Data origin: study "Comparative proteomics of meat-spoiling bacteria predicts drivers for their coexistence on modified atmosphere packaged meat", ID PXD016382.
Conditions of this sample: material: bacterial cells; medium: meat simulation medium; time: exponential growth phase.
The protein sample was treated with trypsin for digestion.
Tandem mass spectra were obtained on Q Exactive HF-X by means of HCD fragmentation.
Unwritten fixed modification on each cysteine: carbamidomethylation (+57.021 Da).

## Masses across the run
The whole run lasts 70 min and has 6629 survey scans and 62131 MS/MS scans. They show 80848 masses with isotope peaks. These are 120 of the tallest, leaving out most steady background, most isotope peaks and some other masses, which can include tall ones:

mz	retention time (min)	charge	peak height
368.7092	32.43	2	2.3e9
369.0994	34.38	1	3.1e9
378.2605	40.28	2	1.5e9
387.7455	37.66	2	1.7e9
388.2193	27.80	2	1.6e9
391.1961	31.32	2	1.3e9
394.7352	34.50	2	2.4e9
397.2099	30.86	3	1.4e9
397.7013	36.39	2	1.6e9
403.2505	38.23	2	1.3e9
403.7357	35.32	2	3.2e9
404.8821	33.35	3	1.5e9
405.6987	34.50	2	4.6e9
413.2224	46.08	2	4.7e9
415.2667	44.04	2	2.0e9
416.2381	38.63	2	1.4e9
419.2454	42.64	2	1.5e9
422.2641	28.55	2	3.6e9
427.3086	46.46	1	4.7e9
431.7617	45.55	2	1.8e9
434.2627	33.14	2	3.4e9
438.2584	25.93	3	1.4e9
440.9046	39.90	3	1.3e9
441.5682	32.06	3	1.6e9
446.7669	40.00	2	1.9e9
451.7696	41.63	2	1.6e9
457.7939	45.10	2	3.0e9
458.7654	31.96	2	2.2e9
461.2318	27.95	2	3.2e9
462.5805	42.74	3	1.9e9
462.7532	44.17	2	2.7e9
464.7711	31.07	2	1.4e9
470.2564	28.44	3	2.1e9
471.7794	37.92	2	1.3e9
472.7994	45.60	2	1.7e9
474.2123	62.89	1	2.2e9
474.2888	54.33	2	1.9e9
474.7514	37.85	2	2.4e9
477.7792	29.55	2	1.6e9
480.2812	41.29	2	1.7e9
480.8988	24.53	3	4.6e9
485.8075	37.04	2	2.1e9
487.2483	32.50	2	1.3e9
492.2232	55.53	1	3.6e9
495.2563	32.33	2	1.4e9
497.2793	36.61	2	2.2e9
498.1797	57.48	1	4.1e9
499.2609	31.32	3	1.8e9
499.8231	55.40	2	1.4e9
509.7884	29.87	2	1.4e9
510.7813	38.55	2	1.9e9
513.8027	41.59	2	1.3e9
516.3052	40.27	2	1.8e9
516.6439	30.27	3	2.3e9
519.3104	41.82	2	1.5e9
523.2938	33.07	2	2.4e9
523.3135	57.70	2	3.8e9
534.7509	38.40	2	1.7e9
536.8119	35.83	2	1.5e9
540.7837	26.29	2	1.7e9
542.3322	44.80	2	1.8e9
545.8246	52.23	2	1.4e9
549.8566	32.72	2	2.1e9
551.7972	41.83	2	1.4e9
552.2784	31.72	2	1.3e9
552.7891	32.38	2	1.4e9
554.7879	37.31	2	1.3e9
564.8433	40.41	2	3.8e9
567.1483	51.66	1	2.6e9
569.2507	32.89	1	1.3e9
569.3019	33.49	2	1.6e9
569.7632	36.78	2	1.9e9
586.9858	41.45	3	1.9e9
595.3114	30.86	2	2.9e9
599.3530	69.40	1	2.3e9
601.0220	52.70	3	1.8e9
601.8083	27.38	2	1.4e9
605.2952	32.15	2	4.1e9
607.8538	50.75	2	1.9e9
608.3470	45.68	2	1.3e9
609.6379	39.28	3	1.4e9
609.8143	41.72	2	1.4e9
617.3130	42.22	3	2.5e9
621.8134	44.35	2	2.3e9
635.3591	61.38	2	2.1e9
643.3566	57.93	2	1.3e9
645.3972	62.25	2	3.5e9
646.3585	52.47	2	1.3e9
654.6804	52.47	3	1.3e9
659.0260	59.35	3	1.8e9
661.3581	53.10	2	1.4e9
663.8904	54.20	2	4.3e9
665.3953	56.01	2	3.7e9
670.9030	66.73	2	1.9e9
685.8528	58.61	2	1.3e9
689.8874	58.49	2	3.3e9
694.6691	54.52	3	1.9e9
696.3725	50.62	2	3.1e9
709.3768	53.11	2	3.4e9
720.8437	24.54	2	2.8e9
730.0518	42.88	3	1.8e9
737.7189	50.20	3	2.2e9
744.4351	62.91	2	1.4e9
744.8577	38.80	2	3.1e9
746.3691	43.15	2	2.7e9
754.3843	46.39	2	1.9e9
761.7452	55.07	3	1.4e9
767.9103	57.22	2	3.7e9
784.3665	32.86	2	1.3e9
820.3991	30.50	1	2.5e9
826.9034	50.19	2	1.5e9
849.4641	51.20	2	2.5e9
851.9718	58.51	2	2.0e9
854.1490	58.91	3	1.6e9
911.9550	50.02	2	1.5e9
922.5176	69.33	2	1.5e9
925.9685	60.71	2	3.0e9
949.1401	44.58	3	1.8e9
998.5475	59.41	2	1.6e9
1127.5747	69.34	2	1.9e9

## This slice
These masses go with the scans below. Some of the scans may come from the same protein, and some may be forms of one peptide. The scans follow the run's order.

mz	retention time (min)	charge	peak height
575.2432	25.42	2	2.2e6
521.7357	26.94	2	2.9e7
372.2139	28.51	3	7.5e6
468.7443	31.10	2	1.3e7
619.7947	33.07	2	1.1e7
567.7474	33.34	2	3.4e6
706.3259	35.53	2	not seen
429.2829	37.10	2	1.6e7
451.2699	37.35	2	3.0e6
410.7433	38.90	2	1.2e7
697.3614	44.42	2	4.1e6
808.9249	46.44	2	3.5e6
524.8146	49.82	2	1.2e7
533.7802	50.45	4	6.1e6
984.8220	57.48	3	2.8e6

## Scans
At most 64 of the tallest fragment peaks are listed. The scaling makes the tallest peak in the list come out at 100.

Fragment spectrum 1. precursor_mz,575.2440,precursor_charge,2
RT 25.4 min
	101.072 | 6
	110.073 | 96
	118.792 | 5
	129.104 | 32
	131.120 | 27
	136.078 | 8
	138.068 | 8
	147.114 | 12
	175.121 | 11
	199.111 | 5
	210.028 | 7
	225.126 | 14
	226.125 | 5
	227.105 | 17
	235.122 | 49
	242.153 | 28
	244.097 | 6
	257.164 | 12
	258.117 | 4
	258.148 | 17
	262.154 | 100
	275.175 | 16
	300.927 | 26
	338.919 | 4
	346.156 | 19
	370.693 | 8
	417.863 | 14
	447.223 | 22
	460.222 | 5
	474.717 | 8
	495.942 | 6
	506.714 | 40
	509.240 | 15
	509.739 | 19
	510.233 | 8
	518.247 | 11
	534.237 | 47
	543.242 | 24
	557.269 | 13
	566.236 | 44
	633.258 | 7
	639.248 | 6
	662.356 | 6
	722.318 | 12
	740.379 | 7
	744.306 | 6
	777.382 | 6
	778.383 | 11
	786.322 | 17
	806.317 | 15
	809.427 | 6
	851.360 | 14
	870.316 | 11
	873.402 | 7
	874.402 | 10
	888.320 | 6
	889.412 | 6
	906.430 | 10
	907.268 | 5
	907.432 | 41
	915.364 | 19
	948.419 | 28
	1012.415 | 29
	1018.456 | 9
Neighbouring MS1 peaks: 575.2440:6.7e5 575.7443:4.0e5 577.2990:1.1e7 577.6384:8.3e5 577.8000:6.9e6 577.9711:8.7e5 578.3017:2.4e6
Fragment annotation: 262.154 y2 | 110.073 Imm-H | 235.122 b2 | 566.236 prec-H2O^2 | 506.714 y8^2 | 1012.415 y8 | 948.419 y8-CH4SO | 543.242 prec-CH4SO^2 | 346.156 b3-H2O | 915.364 y7 | 227.105 int(PE) | 786.322 y6 | 851.360 y7-CH4SO | 722.318 y6-CH4SO | 175.121 y1 | 870.316 b7-H2O | 639.248 y5 | 199.111 int(PE-CO) | 460.222 y4-CH4SO
Best candidate: HPEFDM[+15.9949]DSR
Est. probability: 0.99
Source protein: Fructose-1,6-bisphosphatase class 3 (fbp, A0AAW9K4C8)

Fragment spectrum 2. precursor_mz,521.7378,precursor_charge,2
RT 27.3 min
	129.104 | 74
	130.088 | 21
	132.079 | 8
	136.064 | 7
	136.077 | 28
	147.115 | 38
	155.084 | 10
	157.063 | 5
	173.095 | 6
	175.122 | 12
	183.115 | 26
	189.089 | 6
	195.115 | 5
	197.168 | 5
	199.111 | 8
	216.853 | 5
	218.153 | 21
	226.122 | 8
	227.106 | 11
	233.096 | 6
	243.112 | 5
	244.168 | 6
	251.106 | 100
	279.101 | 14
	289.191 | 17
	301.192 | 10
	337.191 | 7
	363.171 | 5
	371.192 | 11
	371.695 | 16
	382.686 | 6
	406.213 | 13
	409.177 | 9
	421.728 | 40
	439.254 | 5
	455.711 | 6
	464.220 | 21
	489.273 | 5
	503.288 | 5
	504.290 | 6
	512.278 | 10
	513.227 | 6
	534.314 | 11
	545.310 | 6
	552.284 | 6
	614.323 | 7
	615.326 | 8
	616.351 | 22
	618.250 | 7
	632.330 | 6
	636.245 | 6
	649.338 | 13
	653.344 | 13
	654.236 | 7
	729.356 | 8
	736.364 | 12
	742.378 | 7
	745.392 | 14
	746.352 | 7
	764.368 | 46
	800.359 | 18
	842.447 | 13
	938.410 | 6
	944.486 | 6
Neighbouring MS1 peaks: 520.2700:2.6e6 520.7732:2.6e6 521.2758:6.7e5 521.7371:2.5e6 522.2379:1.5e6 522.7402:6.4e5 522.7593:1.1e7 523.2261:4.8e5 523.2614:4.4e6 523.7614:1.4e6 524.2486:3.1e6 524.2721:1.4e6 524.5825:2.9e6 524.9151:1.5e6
Fragment annotation: 800.359 y6 | 736.364 y6-CH4SO | 175.122 y1 | 513.227 prec-NH3^2 | 455.711 y7-H2O^2 | 552.284 y4 | 243.112 b2
Best candidate: NQM[+15.9949]TTFER
Est. probability: 0.70
Source protein: Fructose-1,6-bisphosphatase class 3 (fbp, A0AAW9K4C8), if the peptide is right

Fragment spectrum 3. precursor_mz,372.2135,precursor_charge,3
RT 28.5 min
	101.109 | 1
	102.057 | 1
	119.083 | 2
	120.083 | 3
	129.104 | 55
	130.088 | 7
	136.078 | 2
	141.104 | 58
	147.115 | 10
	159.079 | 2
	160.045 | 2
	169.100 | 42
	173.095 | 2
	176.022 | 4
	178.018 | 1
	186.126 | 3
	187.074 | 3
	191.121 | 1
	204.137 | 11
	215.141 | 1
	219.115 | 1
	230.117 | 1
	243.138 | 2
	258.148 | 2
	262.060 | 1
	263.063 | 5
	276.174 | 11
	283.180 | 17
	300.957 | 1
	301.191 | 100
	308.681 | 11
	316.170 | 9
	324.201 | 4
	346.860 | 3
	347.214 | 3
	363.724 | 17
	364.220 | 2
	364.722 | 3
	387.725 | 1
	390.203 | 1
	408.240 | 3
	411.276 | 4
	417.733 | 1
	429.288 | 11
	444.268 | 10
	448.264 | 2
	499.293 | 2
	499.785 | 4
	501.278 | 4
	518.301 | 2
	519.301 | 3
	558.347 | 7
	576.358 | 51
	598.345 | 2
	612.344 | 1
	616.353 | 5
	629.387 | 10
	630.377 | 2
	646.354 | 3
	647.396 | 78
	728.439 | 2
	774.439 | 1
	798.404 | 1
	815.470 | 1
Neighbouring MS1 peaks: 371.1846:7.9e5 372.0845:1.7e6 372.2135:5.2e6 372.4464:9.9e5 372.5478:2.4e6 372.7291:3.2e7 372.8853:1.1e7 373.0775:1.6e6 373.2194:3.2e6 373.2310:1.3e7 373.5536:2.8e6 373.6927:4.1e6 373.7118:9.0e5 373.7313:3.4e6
Fragment annotation: 129.104 y1-H2O | 204.137 y2 | 147.115 y1 | 130.088 y1-NH3 | 501.278 y10^2 | 186.126 y2-H2O | 408.240 y8^2 | 364.722 y7^2 | 728.439 y7 | 518.301 y5 | 101.109 Imm-K | 815.470 y8 | 390.203 y4 | 102.057 Imm-E
Best candidate: IGESPIKADGK
Est. probability: 0.90
Source protein: Fructose-1,6-bisphosphatase class 3 (fbp, A0AAW9K4C8)

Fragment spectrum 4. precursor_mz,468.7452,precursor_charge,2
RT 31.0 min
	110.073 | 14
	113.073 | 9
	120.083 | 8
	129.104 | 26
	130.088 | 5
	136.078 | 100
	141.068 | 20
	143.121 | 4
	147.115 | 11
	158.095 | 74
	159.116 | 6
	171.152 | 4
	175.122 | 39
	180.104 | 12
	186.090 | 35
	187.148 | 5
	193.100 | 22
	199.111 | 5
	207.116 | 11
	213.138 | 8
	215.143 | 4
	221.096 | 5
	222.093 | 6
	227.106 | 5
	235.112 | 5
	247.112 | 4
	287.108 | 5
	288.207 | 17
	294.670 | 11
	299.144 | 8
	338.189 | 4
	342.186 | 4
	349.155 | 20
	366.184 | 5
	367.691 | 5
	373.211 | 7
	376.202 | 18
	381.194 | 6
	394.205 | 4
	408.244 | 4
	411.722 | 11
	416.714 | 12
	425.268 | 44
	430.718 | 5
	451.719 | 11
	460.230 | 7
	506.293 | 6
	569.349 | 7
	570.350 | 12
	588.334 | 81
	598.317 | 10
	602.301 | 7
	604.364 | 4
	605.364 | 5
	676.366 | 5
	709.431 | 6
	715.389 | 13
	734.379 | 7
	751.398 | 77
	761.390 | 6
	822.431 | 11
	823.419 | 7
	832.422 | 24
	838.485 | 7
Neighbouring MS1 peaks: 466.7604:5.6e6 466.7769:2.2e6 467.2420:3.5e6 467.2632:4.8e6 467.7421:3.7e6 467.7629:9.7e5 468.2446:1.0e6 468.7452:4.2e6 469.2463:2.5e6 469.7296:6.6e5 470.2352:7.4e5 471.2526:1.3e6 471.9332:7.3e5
Fragment annotation: 136.078 Imm-Y | 588.334 y4 | 751.398 y5 | 158.095 a2 | 425.268 y3 | 175.122 y1 | 186.090 b2 | 349.155 b3 | 376.202 y5^2 | 288.207 y2 | 110.073 Imm-H | 294.670 y4^2 | 411.722 y6^2 | 822.431 y6 | 207.116 int(AY-CO) | 460.230 prec-NH3^2 | 734.379 y5-NH3 | 367.691 y5-NH3^2 | 235.112 int(AY) | 408.244 y3-NH3
Best candidate: NAYYHLR
Est. probability: 0.99
Source protein: Fructose-1,6-bisphosphatase class 3 (fbp, A0AAW9K4C8)

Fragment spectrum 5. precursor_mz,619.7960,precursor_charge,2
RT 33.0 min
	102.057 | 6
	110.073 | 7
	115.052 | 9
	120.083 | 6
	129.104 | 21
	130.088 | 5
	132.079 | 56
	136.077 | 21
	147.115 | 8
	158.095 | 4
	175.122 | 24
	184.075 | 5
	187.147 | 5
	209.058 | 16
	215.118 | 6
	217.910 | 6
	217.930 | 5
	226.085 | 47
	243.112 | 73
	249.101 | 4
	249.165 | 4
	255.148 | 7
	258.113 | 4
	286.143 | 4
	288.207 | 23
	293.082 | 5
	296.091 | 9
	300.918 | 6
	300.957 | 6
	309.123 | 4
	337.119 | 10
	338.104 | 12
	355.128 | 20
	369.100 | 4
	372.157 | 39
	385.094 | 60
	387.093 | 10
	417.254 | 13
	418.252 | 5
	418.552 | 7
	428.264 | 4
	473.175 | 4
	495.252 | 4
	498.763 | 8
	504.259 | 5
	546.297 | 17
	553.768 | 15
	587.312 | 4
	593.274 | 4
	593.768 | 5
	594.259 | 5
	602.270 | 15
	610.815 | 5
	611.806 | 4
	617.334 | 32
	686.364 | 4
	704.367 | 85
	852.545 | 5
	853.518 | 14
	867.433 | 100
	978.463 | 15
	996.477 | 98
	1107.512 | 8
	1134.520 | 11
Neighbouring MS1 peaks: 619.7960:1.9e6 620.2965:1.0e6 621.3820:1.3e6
Fragment annotation: 867.433 y7 | 996.477 y8 | 704.367 y6 | 243.112 b2 | 226.085 b2-NH3 | 372.157 b3 | 617.334 y5 | 175.122 y1 | 288.207 y2 | 136.077 Imm-Y | 355.128 b3-NH3 | 546.297 y4 | 553.768 y9-H2O^2 | 978.463 y8-H2O | 417.254 y3 | 1107.512 y9-NH3 | 215.118 a2 | 102.057 Imm-E | 258.113 int(QE) | 158.095 y1-NH3
Best candidate: NQEYSAEEIR
Est. probability: 0.99
Source protein: Fructose-1,6-bisphosphatase class 3 (fbp, A0AAW9K4C8)

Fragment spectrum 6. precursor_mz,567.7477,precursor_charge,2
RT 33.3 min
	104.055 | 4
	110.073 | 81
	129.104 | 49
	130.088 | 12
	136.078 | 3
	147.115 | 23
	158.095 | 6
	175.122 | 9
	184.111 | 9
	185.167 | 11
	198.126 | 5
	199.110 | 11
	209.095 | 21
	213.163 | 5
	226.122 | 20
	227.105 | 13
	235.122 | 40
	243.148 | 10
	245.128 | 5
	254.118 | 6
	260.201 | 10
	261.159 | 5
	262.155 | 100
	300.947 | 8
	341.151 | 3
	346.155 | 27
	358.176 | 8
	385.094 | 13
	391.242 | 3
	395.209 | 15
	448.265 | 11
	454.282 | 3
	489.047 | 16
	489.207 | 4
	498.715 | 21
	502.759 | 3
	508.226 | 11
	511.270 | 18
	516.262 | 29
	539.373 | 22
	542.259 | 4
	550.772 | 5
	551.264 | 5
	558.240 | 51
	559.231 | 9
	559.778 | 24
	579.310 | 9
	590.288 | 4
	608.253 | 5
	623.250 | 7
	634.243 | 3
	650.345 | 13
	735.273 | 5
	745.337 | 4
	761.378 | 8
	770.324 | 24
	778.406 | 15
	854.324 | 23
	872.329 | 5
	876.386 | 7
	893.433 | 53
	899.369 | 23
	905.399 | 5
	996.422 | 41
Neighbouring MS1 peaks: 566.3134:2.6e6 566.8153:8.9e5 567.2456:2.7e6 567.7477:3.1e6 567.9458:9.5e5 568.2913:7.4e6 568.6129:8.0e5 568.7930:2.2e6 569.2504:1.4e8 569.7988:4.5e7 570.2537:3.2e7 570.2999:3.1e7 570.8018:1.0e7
Fragment annotation: 262.155 y2 | 110.073 Imm-H | 558.240 prec-H2O^2 | 996.422 y8 | 235.122 b2 | 346.155 b3-H2O | 770.324 y6 | 899.369 y7 | 854.324 b7-H2O | 209.095 int(PE-H2O) | 498.715 y8^2 | 227.105 int(PE) | 508.226 y4 | 199.110 int(PE-CO) | 175.122 y1 | 623.250 y5 | 158.095 y1-NH3 | 245.128 y2-NH3 | 735.273 int(PEFDMD) | 872.329 b7 | 608.253 b5-H2O | 104.055 Imm-M | 489.207 int(PEFD)
Best candidate: HPEFDMDSR picked at isotope +1
Est. probability: 0.99
Source protein: Fructose-1,6-bisphosphatase class 3 (fbp, A0AAW9K4C8)

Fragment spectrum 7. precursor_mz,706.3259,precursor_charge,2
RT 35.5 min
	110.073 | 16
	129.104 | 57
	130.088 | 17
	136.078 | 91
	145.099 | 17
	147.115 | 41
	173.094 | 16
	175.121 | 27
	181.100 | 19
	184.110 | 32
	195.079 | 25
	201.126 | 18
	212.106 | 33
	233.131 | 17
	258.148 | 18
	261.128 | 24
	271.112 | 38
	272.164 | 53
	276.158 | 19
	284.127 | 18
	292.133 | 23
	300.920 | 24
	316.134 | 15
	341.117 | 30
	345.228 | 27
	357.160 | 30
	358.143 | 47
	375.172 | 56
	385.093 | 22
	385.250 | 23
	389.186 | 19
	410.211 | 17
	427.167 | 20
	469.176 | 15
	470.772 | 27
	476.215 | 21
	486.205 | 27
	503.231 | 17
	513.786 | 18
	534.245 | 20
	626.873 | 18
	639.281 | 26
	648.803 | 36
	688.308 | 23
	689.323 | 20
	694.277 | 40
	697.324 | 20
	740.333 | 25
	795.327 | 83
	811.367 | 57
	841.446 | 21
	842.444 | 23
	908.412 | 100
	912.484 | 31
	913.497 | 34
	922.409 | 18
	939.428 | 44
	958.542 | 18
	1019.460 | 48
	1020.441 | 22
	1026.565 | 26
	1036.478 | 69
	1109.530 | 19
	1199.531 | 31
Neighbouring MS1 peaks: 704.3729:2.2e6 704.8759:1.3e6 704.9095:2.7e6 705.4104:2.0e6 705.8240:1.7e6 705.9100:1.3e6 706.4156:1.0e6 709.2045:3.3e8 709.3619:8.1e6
Fragment annotation: 908.412 y7 | 136.078 Imm-Y | 795.327 y6 | 1036.478 y8 | 129.104 y1-H2O | 375.172 b3 | 1019.460 y8-NH3 | 358.143 b3-NH3 | 147.115 y1 | 694.277 y5 | 648.803 y10^2 | 212.106 b2 | 184.110 a2 | 1199.531 y9 | 357.160 b3-H2O | 486.205 b4-NH3 | 195.079 b2-NH3 | 261.128 int(PY) | 292.133 int(YQ) | 534.245 y4 | 276.158 y2 | 389.186 int(PYQ) | 258.148 y2-H2O | 233.131 int(PY-CO) | 503.231 b4 | 130.088 y1-NH3
Best candidate: NPYQLTCEEEK picked at isotope +1
Est. probability: 0.99
Source protein: Fructose-1,6-bisphosphatase class 3 (fbp, A0AAW9K4C8)

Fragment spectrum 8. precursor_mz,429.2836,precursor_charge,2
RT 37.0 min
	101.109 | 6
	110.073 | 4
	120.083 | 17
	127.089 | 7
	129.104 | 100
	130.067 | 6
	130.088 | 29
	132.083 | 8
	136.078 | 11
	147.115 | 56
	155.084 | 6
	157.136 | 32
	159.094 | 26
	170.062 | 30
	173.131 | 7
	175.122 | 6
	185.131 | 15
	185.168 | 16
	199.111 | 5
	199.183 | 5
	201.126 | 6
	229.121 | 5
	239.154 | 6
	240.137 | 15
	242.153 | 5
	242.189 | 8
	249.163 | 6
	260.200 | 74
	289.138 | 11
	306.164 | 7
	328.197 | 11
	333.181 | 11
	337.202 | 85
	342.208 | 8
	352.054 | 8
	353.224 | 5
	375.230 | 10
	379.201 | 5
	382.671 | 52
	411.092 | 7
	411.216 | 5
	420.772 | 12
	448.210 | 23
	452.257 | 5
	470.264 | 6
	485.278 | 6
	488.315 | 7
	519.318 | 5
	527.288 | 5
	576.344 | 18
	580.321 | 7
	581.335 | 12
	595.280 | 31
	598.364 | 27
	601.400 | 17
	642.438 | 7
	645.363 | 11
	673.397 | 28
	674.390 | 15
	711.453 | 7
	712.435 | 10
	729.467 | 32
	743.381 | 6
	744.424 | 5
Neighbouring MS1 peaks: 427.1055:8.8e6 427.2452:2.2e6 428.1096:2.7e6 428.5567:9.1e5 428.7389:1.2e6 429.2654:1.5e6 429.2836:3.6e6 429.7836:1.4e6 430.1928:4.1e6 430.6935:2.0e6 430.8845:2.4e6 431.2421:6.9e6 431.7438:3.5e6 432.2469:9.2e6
Fragment annotation: 129.104 y1-H2O | 260.200 y2 | 147.115 y1 | 729.467 y6 | 130.088 y1-NH3 | 598.364 b5 | 601.400 y5 | 240.137 b2-NH3 | 581.335 b5-NH3 | 420.772 prec-NH3^2 | 375.230 y3 | 712.435 y6-NH3 | 342.208 int(LID) | 242.189 y2-H2O | 711.453 b6 | 488.315 y4 | 239.154 b2-H2O | 470.264 int(QLID) | 101.109 a1 | 353.224 b3-NH3
Best candidate: KQLIDLK
Est. probability: 0.95
Source protein: Fructose-1,6-bisphosphatase class 3 (fbp, A0AAW9K4C8)

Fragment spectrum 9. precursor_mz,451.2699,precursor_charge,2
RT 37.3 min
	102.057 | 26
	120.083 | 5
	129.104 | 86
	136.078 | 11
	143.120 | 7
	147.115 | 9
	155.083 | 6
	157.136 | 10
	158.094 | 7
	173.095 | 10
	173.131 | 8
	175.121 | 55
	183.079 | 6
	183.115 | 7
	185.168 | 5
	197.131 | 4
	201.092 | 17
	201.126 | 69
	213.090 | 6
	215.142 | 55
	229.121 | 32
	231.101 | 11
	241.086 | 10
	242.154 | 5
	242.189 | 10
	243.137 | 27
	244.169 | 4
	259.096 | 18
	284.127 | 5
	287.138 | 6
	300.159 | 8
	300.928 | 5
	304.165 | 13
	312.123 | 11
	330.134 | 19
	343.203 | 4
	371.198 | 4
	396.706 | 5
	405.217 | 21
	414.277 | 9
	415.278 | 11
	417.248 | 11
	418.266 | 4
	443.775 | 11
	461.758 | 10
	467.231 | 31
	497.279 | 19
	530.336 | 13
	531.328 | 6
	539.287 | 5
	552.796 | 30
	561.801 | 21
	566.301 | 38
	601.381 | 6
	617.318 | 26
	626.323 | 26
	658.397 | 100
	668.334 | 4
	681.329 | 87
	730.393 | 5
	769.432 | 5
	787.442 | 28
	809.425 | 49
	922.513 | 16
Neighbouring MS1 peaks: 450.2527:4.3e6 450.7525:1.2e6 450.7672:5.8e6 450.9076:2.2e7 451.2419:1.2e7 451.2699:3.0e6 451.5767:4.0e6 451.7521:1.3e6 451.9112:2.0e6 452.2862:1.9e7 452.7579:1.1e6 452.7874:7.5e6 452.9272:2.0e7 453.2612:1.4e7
Fragment annotation: 658.397 y6 | 215.142 a2 | 175.121 y1 | 787.442 y7 | 243.137 b2 | 102.057 Imm-E | 304.165 y2 | 530.336 y4 | 417.248 y3 | 300.159 b3 | 158.094 y1-NH3 | 287.138 y2-NH3 | 601.381 y5 | 769.432 y7-H2O | 242.154 int(GAI) | 371.198 b4 | 343.203 a4
Best candidate: LEGAIIER picked at isotope +1
Est. probability: 0.99
Source protein: Fructose-1,6-bisphosphatase class 3 (fbp, A0AAW9K4C8)

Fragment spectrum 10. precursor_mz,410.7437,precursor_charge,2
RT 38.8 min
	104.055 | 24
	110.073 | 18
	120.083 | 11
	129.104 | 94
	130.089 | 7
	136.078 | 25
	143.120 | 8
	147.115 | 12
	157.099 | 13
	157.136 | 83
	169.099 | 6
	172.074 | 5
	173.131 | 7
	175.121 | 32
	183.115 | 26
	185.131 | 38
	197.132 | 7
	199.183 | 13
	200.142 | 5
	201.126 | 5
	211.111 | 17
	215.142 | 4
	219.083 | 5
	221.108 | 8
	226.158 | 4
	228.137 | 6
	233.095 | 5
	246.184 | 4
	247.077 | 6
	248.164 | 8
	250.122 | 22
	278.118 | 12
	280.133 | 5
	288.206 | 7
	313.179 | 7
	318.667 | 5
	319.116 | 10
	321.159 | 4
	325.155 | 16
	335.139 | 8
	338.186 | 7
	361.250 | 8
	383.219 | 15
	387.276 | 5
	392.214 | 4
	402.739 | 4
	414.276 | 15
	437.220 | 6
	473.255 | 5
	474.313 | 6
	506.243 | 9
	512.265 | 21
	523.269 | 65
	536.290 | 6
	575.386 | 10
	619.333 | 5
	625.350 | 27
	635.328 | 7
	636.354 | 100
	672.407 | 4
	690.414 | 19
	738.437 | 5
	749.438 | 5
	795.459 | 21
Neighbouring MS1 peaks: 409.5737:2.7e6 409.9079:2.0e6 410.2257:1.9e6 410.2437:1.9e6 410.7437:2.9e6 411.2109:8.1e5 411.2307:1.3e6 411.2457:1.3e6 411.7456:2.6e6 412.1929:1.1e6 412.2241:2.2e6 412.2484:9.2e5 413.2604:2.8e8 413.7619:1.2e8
Fragment annotation: 636.354 y5 | 157.136 a2 | 523.269 y4 | 185.131 b2 | 175.121 y1 | 136.078 Imm-Y | 506.243 y4-NH3 | 338.186 y2 | 749.438 y6 | 619.333 y5-NH3 | 321.159 y2-NH3
Best candidate: ALLNAYR
Est. probability: 0.95
Source protein: Fructose-1,6-bisphosphatase class 3 (fbp, A0AAW9K4C8)

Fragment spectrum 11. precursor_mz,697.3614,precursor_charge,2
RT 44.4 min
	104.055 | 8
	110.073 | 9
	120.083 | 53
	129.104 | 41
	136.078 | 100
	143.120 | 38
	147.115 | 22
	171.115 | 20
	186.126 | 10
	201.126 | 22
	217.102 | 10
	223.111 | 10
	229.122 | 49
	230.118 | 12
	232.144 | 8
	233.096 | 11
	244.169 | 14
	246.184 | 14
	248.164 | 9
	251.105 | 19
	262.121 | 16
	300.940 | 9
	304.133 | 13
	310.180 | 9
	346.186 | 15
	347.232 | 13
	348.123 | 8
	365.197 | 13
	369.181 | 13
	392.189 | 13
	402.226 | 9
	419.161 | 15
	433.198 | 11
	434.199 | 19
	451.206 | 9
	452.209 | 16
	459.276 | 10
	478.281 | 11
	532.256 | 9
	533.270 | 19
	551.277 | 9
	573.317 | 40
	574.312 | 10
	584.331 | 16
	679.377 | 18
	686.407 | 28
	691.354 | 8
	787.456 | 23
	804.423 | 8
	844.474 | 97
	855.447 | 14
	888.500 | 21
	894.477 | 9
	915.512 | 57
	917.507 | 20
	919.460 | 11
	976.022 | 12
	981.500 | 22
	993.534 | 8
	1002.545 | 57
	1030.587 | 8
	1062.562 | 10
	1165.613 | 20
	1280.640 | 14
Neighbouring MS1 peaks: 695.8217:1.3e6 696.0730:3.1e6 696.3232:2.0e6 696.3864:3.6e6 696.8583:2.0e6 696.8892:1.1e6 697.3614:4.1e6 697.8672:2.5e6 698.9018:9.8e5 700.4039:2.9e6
Fragment annotation: 136.078 Imm-Y | 844.474 y8 | 915.512 y9 | 1002.545 y10 | 229.122 b2 | 573.317 y5 | 686.407 y6 | 787.456 y7 | 201.126 a2 | 1165.613 y11 | 251.105 int(YS) | 346.186 y3 | 1280.640 y12 | 392.189 b3 | 230.118 int(AGT) | 233.096 int(YS-H2O) | 459.276 y4 | 574.312 y11-H2O^2 | 223.111 int(YS-CO) | 232.144 y2
Best candidate: IDYSAGTINLNGR
Est. probability: 0.90
Source protein: Fructose-1,6-bisphosphatase class 3 (fbp, A0AAW9K4C8)

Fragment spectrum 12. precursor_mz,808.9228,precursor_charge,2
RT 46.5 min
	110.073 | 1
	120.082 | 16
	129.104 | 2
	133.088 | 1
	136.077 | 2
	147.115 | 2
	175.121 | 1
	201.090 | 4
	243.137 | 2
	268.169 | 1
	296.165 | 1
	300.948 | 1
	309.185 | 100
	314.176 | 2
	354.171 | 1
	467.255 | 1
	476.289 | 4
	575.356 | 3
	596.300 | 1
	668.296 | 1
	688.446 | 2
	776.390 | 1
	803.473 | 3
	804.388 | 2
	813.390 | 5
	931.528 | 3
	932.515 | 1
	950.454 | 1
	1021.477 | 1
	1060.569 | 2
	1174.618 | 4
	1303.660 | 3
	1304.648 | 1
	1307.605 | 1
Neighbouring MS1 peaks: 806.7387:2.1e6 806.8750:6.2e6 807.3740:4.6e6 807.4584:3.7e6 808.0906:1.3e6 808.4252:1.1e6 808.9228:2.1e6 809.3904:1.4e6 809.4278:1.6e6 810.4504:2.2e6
Fragment annotation: 201.090 b2 | 1174.618 y10 | 476.289 y4 | 931.528 y8 | 1303.660 y11 | 575.356 y5 | 803.473 y7 | 314.176 b3 | 1060.569 y9 | 688.446 y6 | 175.121 y1 | 296.165 b3-H2O | 668.296 b6-H2O
Best candidate: EAIENEQDIVSTIR
Est. probability: 0.99
Source protein: Fructose-1,6-bisphosphatase class 3 (fbp, A0AAW9K4C8)

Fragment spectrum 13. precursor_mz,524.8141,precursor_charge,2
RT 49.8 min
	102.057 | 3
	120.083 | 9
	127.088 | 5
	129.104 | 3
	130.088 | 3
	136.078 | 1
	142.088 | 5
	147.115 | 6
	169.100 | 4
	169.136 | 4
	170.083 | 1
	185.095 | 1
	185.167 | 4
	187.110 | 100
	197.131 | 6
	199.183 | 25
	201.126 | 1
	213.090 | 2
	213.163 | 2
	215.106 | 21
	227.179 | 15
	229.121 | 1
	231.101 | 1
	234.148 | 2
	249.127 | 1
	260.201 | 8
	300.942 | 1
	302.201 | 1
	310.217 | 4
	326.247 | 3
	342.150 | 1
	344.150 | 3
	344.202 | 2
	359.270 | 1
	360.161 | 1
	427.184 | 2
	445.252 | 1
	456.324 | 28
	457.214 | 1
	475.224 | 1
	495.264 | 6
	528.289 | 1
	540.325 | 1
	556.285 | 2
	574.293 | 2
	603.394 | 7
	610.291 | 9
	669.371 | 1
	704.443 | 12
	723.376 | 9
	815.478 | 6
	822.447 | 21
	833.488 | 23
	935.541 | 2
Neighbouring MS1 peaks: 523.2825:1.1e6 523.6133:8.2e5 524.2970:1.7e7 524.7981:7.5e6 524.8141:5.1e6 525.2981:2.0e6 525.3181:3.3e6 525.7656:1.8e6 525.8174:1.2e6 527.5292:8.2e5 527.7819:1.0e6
Fragment annotation: 199.183 a2 | 822.447 y8 | 227.179 b2 | 120.083 Imm-F | 723.376 y7 | 610.291 y6 | 147.115 y1 | 815.478 b8 | 495.264 y5 | 129.104 y1-H2O | 130.088 y1-NH3 | 326.247 b3 | 234.148 y2 | 935.541 y9
Best candidate: LIVIDGGFSK
Est. probability: 0.99
Source protein: Fructose-1,6-bisphosphatase class 3 (fbp, A0AAW9K4C8)
Likely interfering peptide: DVETFPVIK, charge 2, m/z 524.30; its peaks: 215.106 b2 | 260.201 y2 | 344.150 b3 | 359.270 y3 | 456.324 y4 | 603.394 y5 | 704.443 y6 | 833.488 y7

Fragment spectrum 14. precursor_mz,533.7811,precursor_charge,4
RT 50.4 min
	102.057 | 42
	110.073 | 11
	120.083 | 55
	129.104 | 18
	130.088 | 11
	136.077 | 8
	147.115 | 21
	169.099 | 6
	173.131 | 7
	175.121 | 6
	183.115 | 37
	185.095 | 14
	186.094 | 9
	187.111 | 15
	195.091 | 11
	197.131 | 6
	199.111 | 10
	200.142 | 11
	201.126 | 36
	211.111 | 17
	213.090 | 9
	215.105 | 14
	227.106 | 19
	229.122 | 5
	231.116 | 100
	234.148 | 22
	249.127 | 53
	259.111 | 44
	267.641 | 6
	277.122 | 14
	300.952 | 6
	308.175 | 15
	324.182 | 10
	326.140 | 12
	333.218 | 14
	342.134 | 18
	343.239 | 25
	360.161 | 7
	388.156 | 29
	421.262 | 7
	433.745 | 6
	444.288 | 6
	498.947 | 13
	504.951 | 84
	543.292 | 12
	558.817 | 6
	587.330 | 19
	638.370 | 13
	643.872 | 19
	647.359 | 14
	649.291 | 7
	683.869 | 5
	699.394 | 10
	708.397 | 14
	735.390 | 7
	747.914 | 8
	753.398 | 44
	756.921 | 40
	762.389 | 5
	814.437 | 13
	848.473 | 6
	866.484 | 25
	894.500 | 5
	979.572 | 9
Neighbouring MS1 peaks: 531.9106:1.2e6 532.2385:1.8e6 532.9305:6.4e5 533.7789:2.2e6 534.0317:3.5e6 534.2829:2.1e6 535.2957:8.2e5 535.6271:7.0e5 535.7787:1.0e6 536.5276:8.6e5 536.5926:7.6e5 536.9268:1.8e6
Fragment annotation: 504.951 y14^3 | 120.083 Imm-F | 249.127 a2 | 753.398 y7 | 259.111 b2-H2O | 102.057 a1 | 756.921 y14^2 | 201.126 int(EV-CO) | 388.156 b3-H2O | 343.239 y3 | 866.484 y8 | 147.115 y1 | 587.330 y11^2 | 227.106 int(PE) | 643.872 y12^2 | 342.134 int(DPE) | 129.104 y1-H2O | 211.111 int(EV-H2O) | 308.175 int(IGH) | 187.111 int(VD-CO) | 215.105 int(VD) | 277.122 b2 | 708.397 y13^2 | 647.359 int(PEIGHI) | 185.095 int(DP-CO) | 638.370 y6 | 814.437 y15^2 | 543.292 y15^3 | 110.073 Imm-H | 130.088 y1-NH3 | 195.091 int(GH) | 199.111 int(TP) | 699.394 y13-H2O^2 | 979.572 y9 | 213.090 int(DP) | 747.914 y14-H2O^2 | 421.262 int(IGHI) | 735.390 y7-H2O | 848.473 y8-H2O | 558.817 y10^2 | 444.288 y4 | 433.745 y8^2 | 197.131 int(PV) | 229.122 int(EV)
Best candidate: EFEVDPEIGHIIN[+0.9840]GHTPVK
Est. probability: 0.99
Source protein: Fructose-1,6-bisphosphatase class 3 (fbp, A0AAW9K4C8)

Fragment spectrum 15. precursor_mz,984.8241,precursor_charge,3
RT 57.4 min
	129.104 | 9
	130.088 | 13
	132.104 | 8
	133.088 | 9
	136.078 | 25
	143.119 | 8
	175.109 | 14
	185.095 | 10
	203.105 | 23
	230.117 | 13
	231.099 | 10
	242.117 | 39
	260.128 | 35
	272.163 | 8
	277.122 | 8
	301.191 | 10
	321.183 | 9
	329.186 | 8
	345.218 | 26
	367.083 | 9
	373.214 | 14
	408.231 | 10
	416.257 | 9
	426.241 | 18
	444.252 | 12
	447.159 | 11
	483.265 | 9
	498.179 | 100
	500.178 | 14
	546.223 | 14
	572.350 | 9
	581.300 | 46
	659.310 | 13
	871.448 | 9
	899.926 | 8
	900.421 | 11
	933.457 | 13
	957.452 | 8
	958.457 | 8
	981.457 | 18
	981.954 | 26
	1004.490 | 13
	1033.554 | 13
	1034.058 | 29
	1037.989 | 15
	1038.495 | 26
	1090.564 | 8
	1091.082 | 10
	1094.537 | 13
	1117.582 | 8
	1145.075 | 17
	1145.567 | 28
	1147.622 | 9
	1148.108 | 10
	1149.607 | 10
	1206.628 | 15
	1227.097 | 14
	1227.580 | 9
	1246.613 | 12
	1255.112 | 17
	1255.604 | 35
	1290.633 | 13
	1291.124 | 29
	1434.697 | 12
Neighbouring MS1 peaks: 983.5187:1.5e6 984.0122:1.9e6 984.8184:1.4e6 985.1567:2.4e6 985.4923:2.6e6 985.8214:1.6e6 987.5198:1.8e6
Fragment annotation: 581.300 y5 | 242.117 b3-H2O | 260.128 b3 | 1255.604 y22^2 13C | 345.218 a4 | 981.954 y17^2 13C | 1038.495 y18^2 13C | 136.078 Imm-Y | 203.105 b2 | 426.241 b5-H2O | 981.457 y17^2 | 1255.112 y22^2 | 1145.075 y20^2 | 1037.989 y18^2 | 373.214 b4 | 175.109 a2 | 130.088 y1-NH3 | 1094.537 y19^2 | 933.457 y8 | 1004.490 y9 | 1290.633 y23^2 | 1434.697 y13 | 1246.613 y11 | 444.252 b5 | 900.421 y16^2 13C | 185.095 b2-H2O | 321.183 y3 | 416.257 a5 | 129.104 y1-H2O | 483.265 b6-H2O | 272.163 int(TGL) | 1117.582 y10 | 899.926 y16^2
Best candidate: TTGLAGYTLLYNSYGMELASHQPYSSK
Est. probability: 0.90
Source protein: Fructose-1,6-bisphosphatase class 3 (fbp, A0AAW9K4C8)

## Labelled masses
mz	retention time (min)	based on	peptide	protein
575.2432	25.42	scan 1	HPEFDM[+15.9949]DSR	fbp
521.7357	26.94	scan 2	NQM[+15.9949]TTFER (uncertain)	fbp, if the peptide is right
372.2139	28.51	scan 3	IGESPIKADGK	fbp
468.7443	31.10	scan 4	NAYYHLR	fbp
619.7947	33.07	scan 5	NQEYSAEEIR	fbp
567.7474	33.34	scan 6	HPEFDMDSR picked at isotope +1	fbp
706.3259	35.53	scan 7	NPYQLTCEEEK picked at isotope +1	fbp
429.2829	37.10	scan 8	KQLIDLK	fbp
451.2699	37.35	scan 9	LEGAIIER picked at isotope +1	fbp
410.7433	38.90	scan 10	ALLNAYR	fbp
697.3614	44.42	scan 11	IDYSAGTINLNGR	fbp
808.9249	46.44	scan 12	EAIENEQDIVSTIR	fbp
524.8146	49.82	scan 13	LIVIDGGFSK	fbp
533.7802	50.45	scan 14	EFEVDPEIGHIIN[+0.9840]GHTPVK	fbp
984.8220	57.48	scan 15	TTGLAGYTLLYNSYGMELASHQPYSSK	fbp

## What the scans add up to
- Scans 1, 3, 4, 5, 6, 7, 8, 9, 10, 11, 12, 13, 14 and 15: 13 peptides of Fructose-1,6-bisphosphatase class 3 (fbp, A0AAW9K4C8). These scans cover residues 294-303, 319-335, 341-353, 369-379, 506-512, 524-542, 545-565, 570-596, 598-611 and 633-646 of its 654 residues. Scan 2 may belong here too.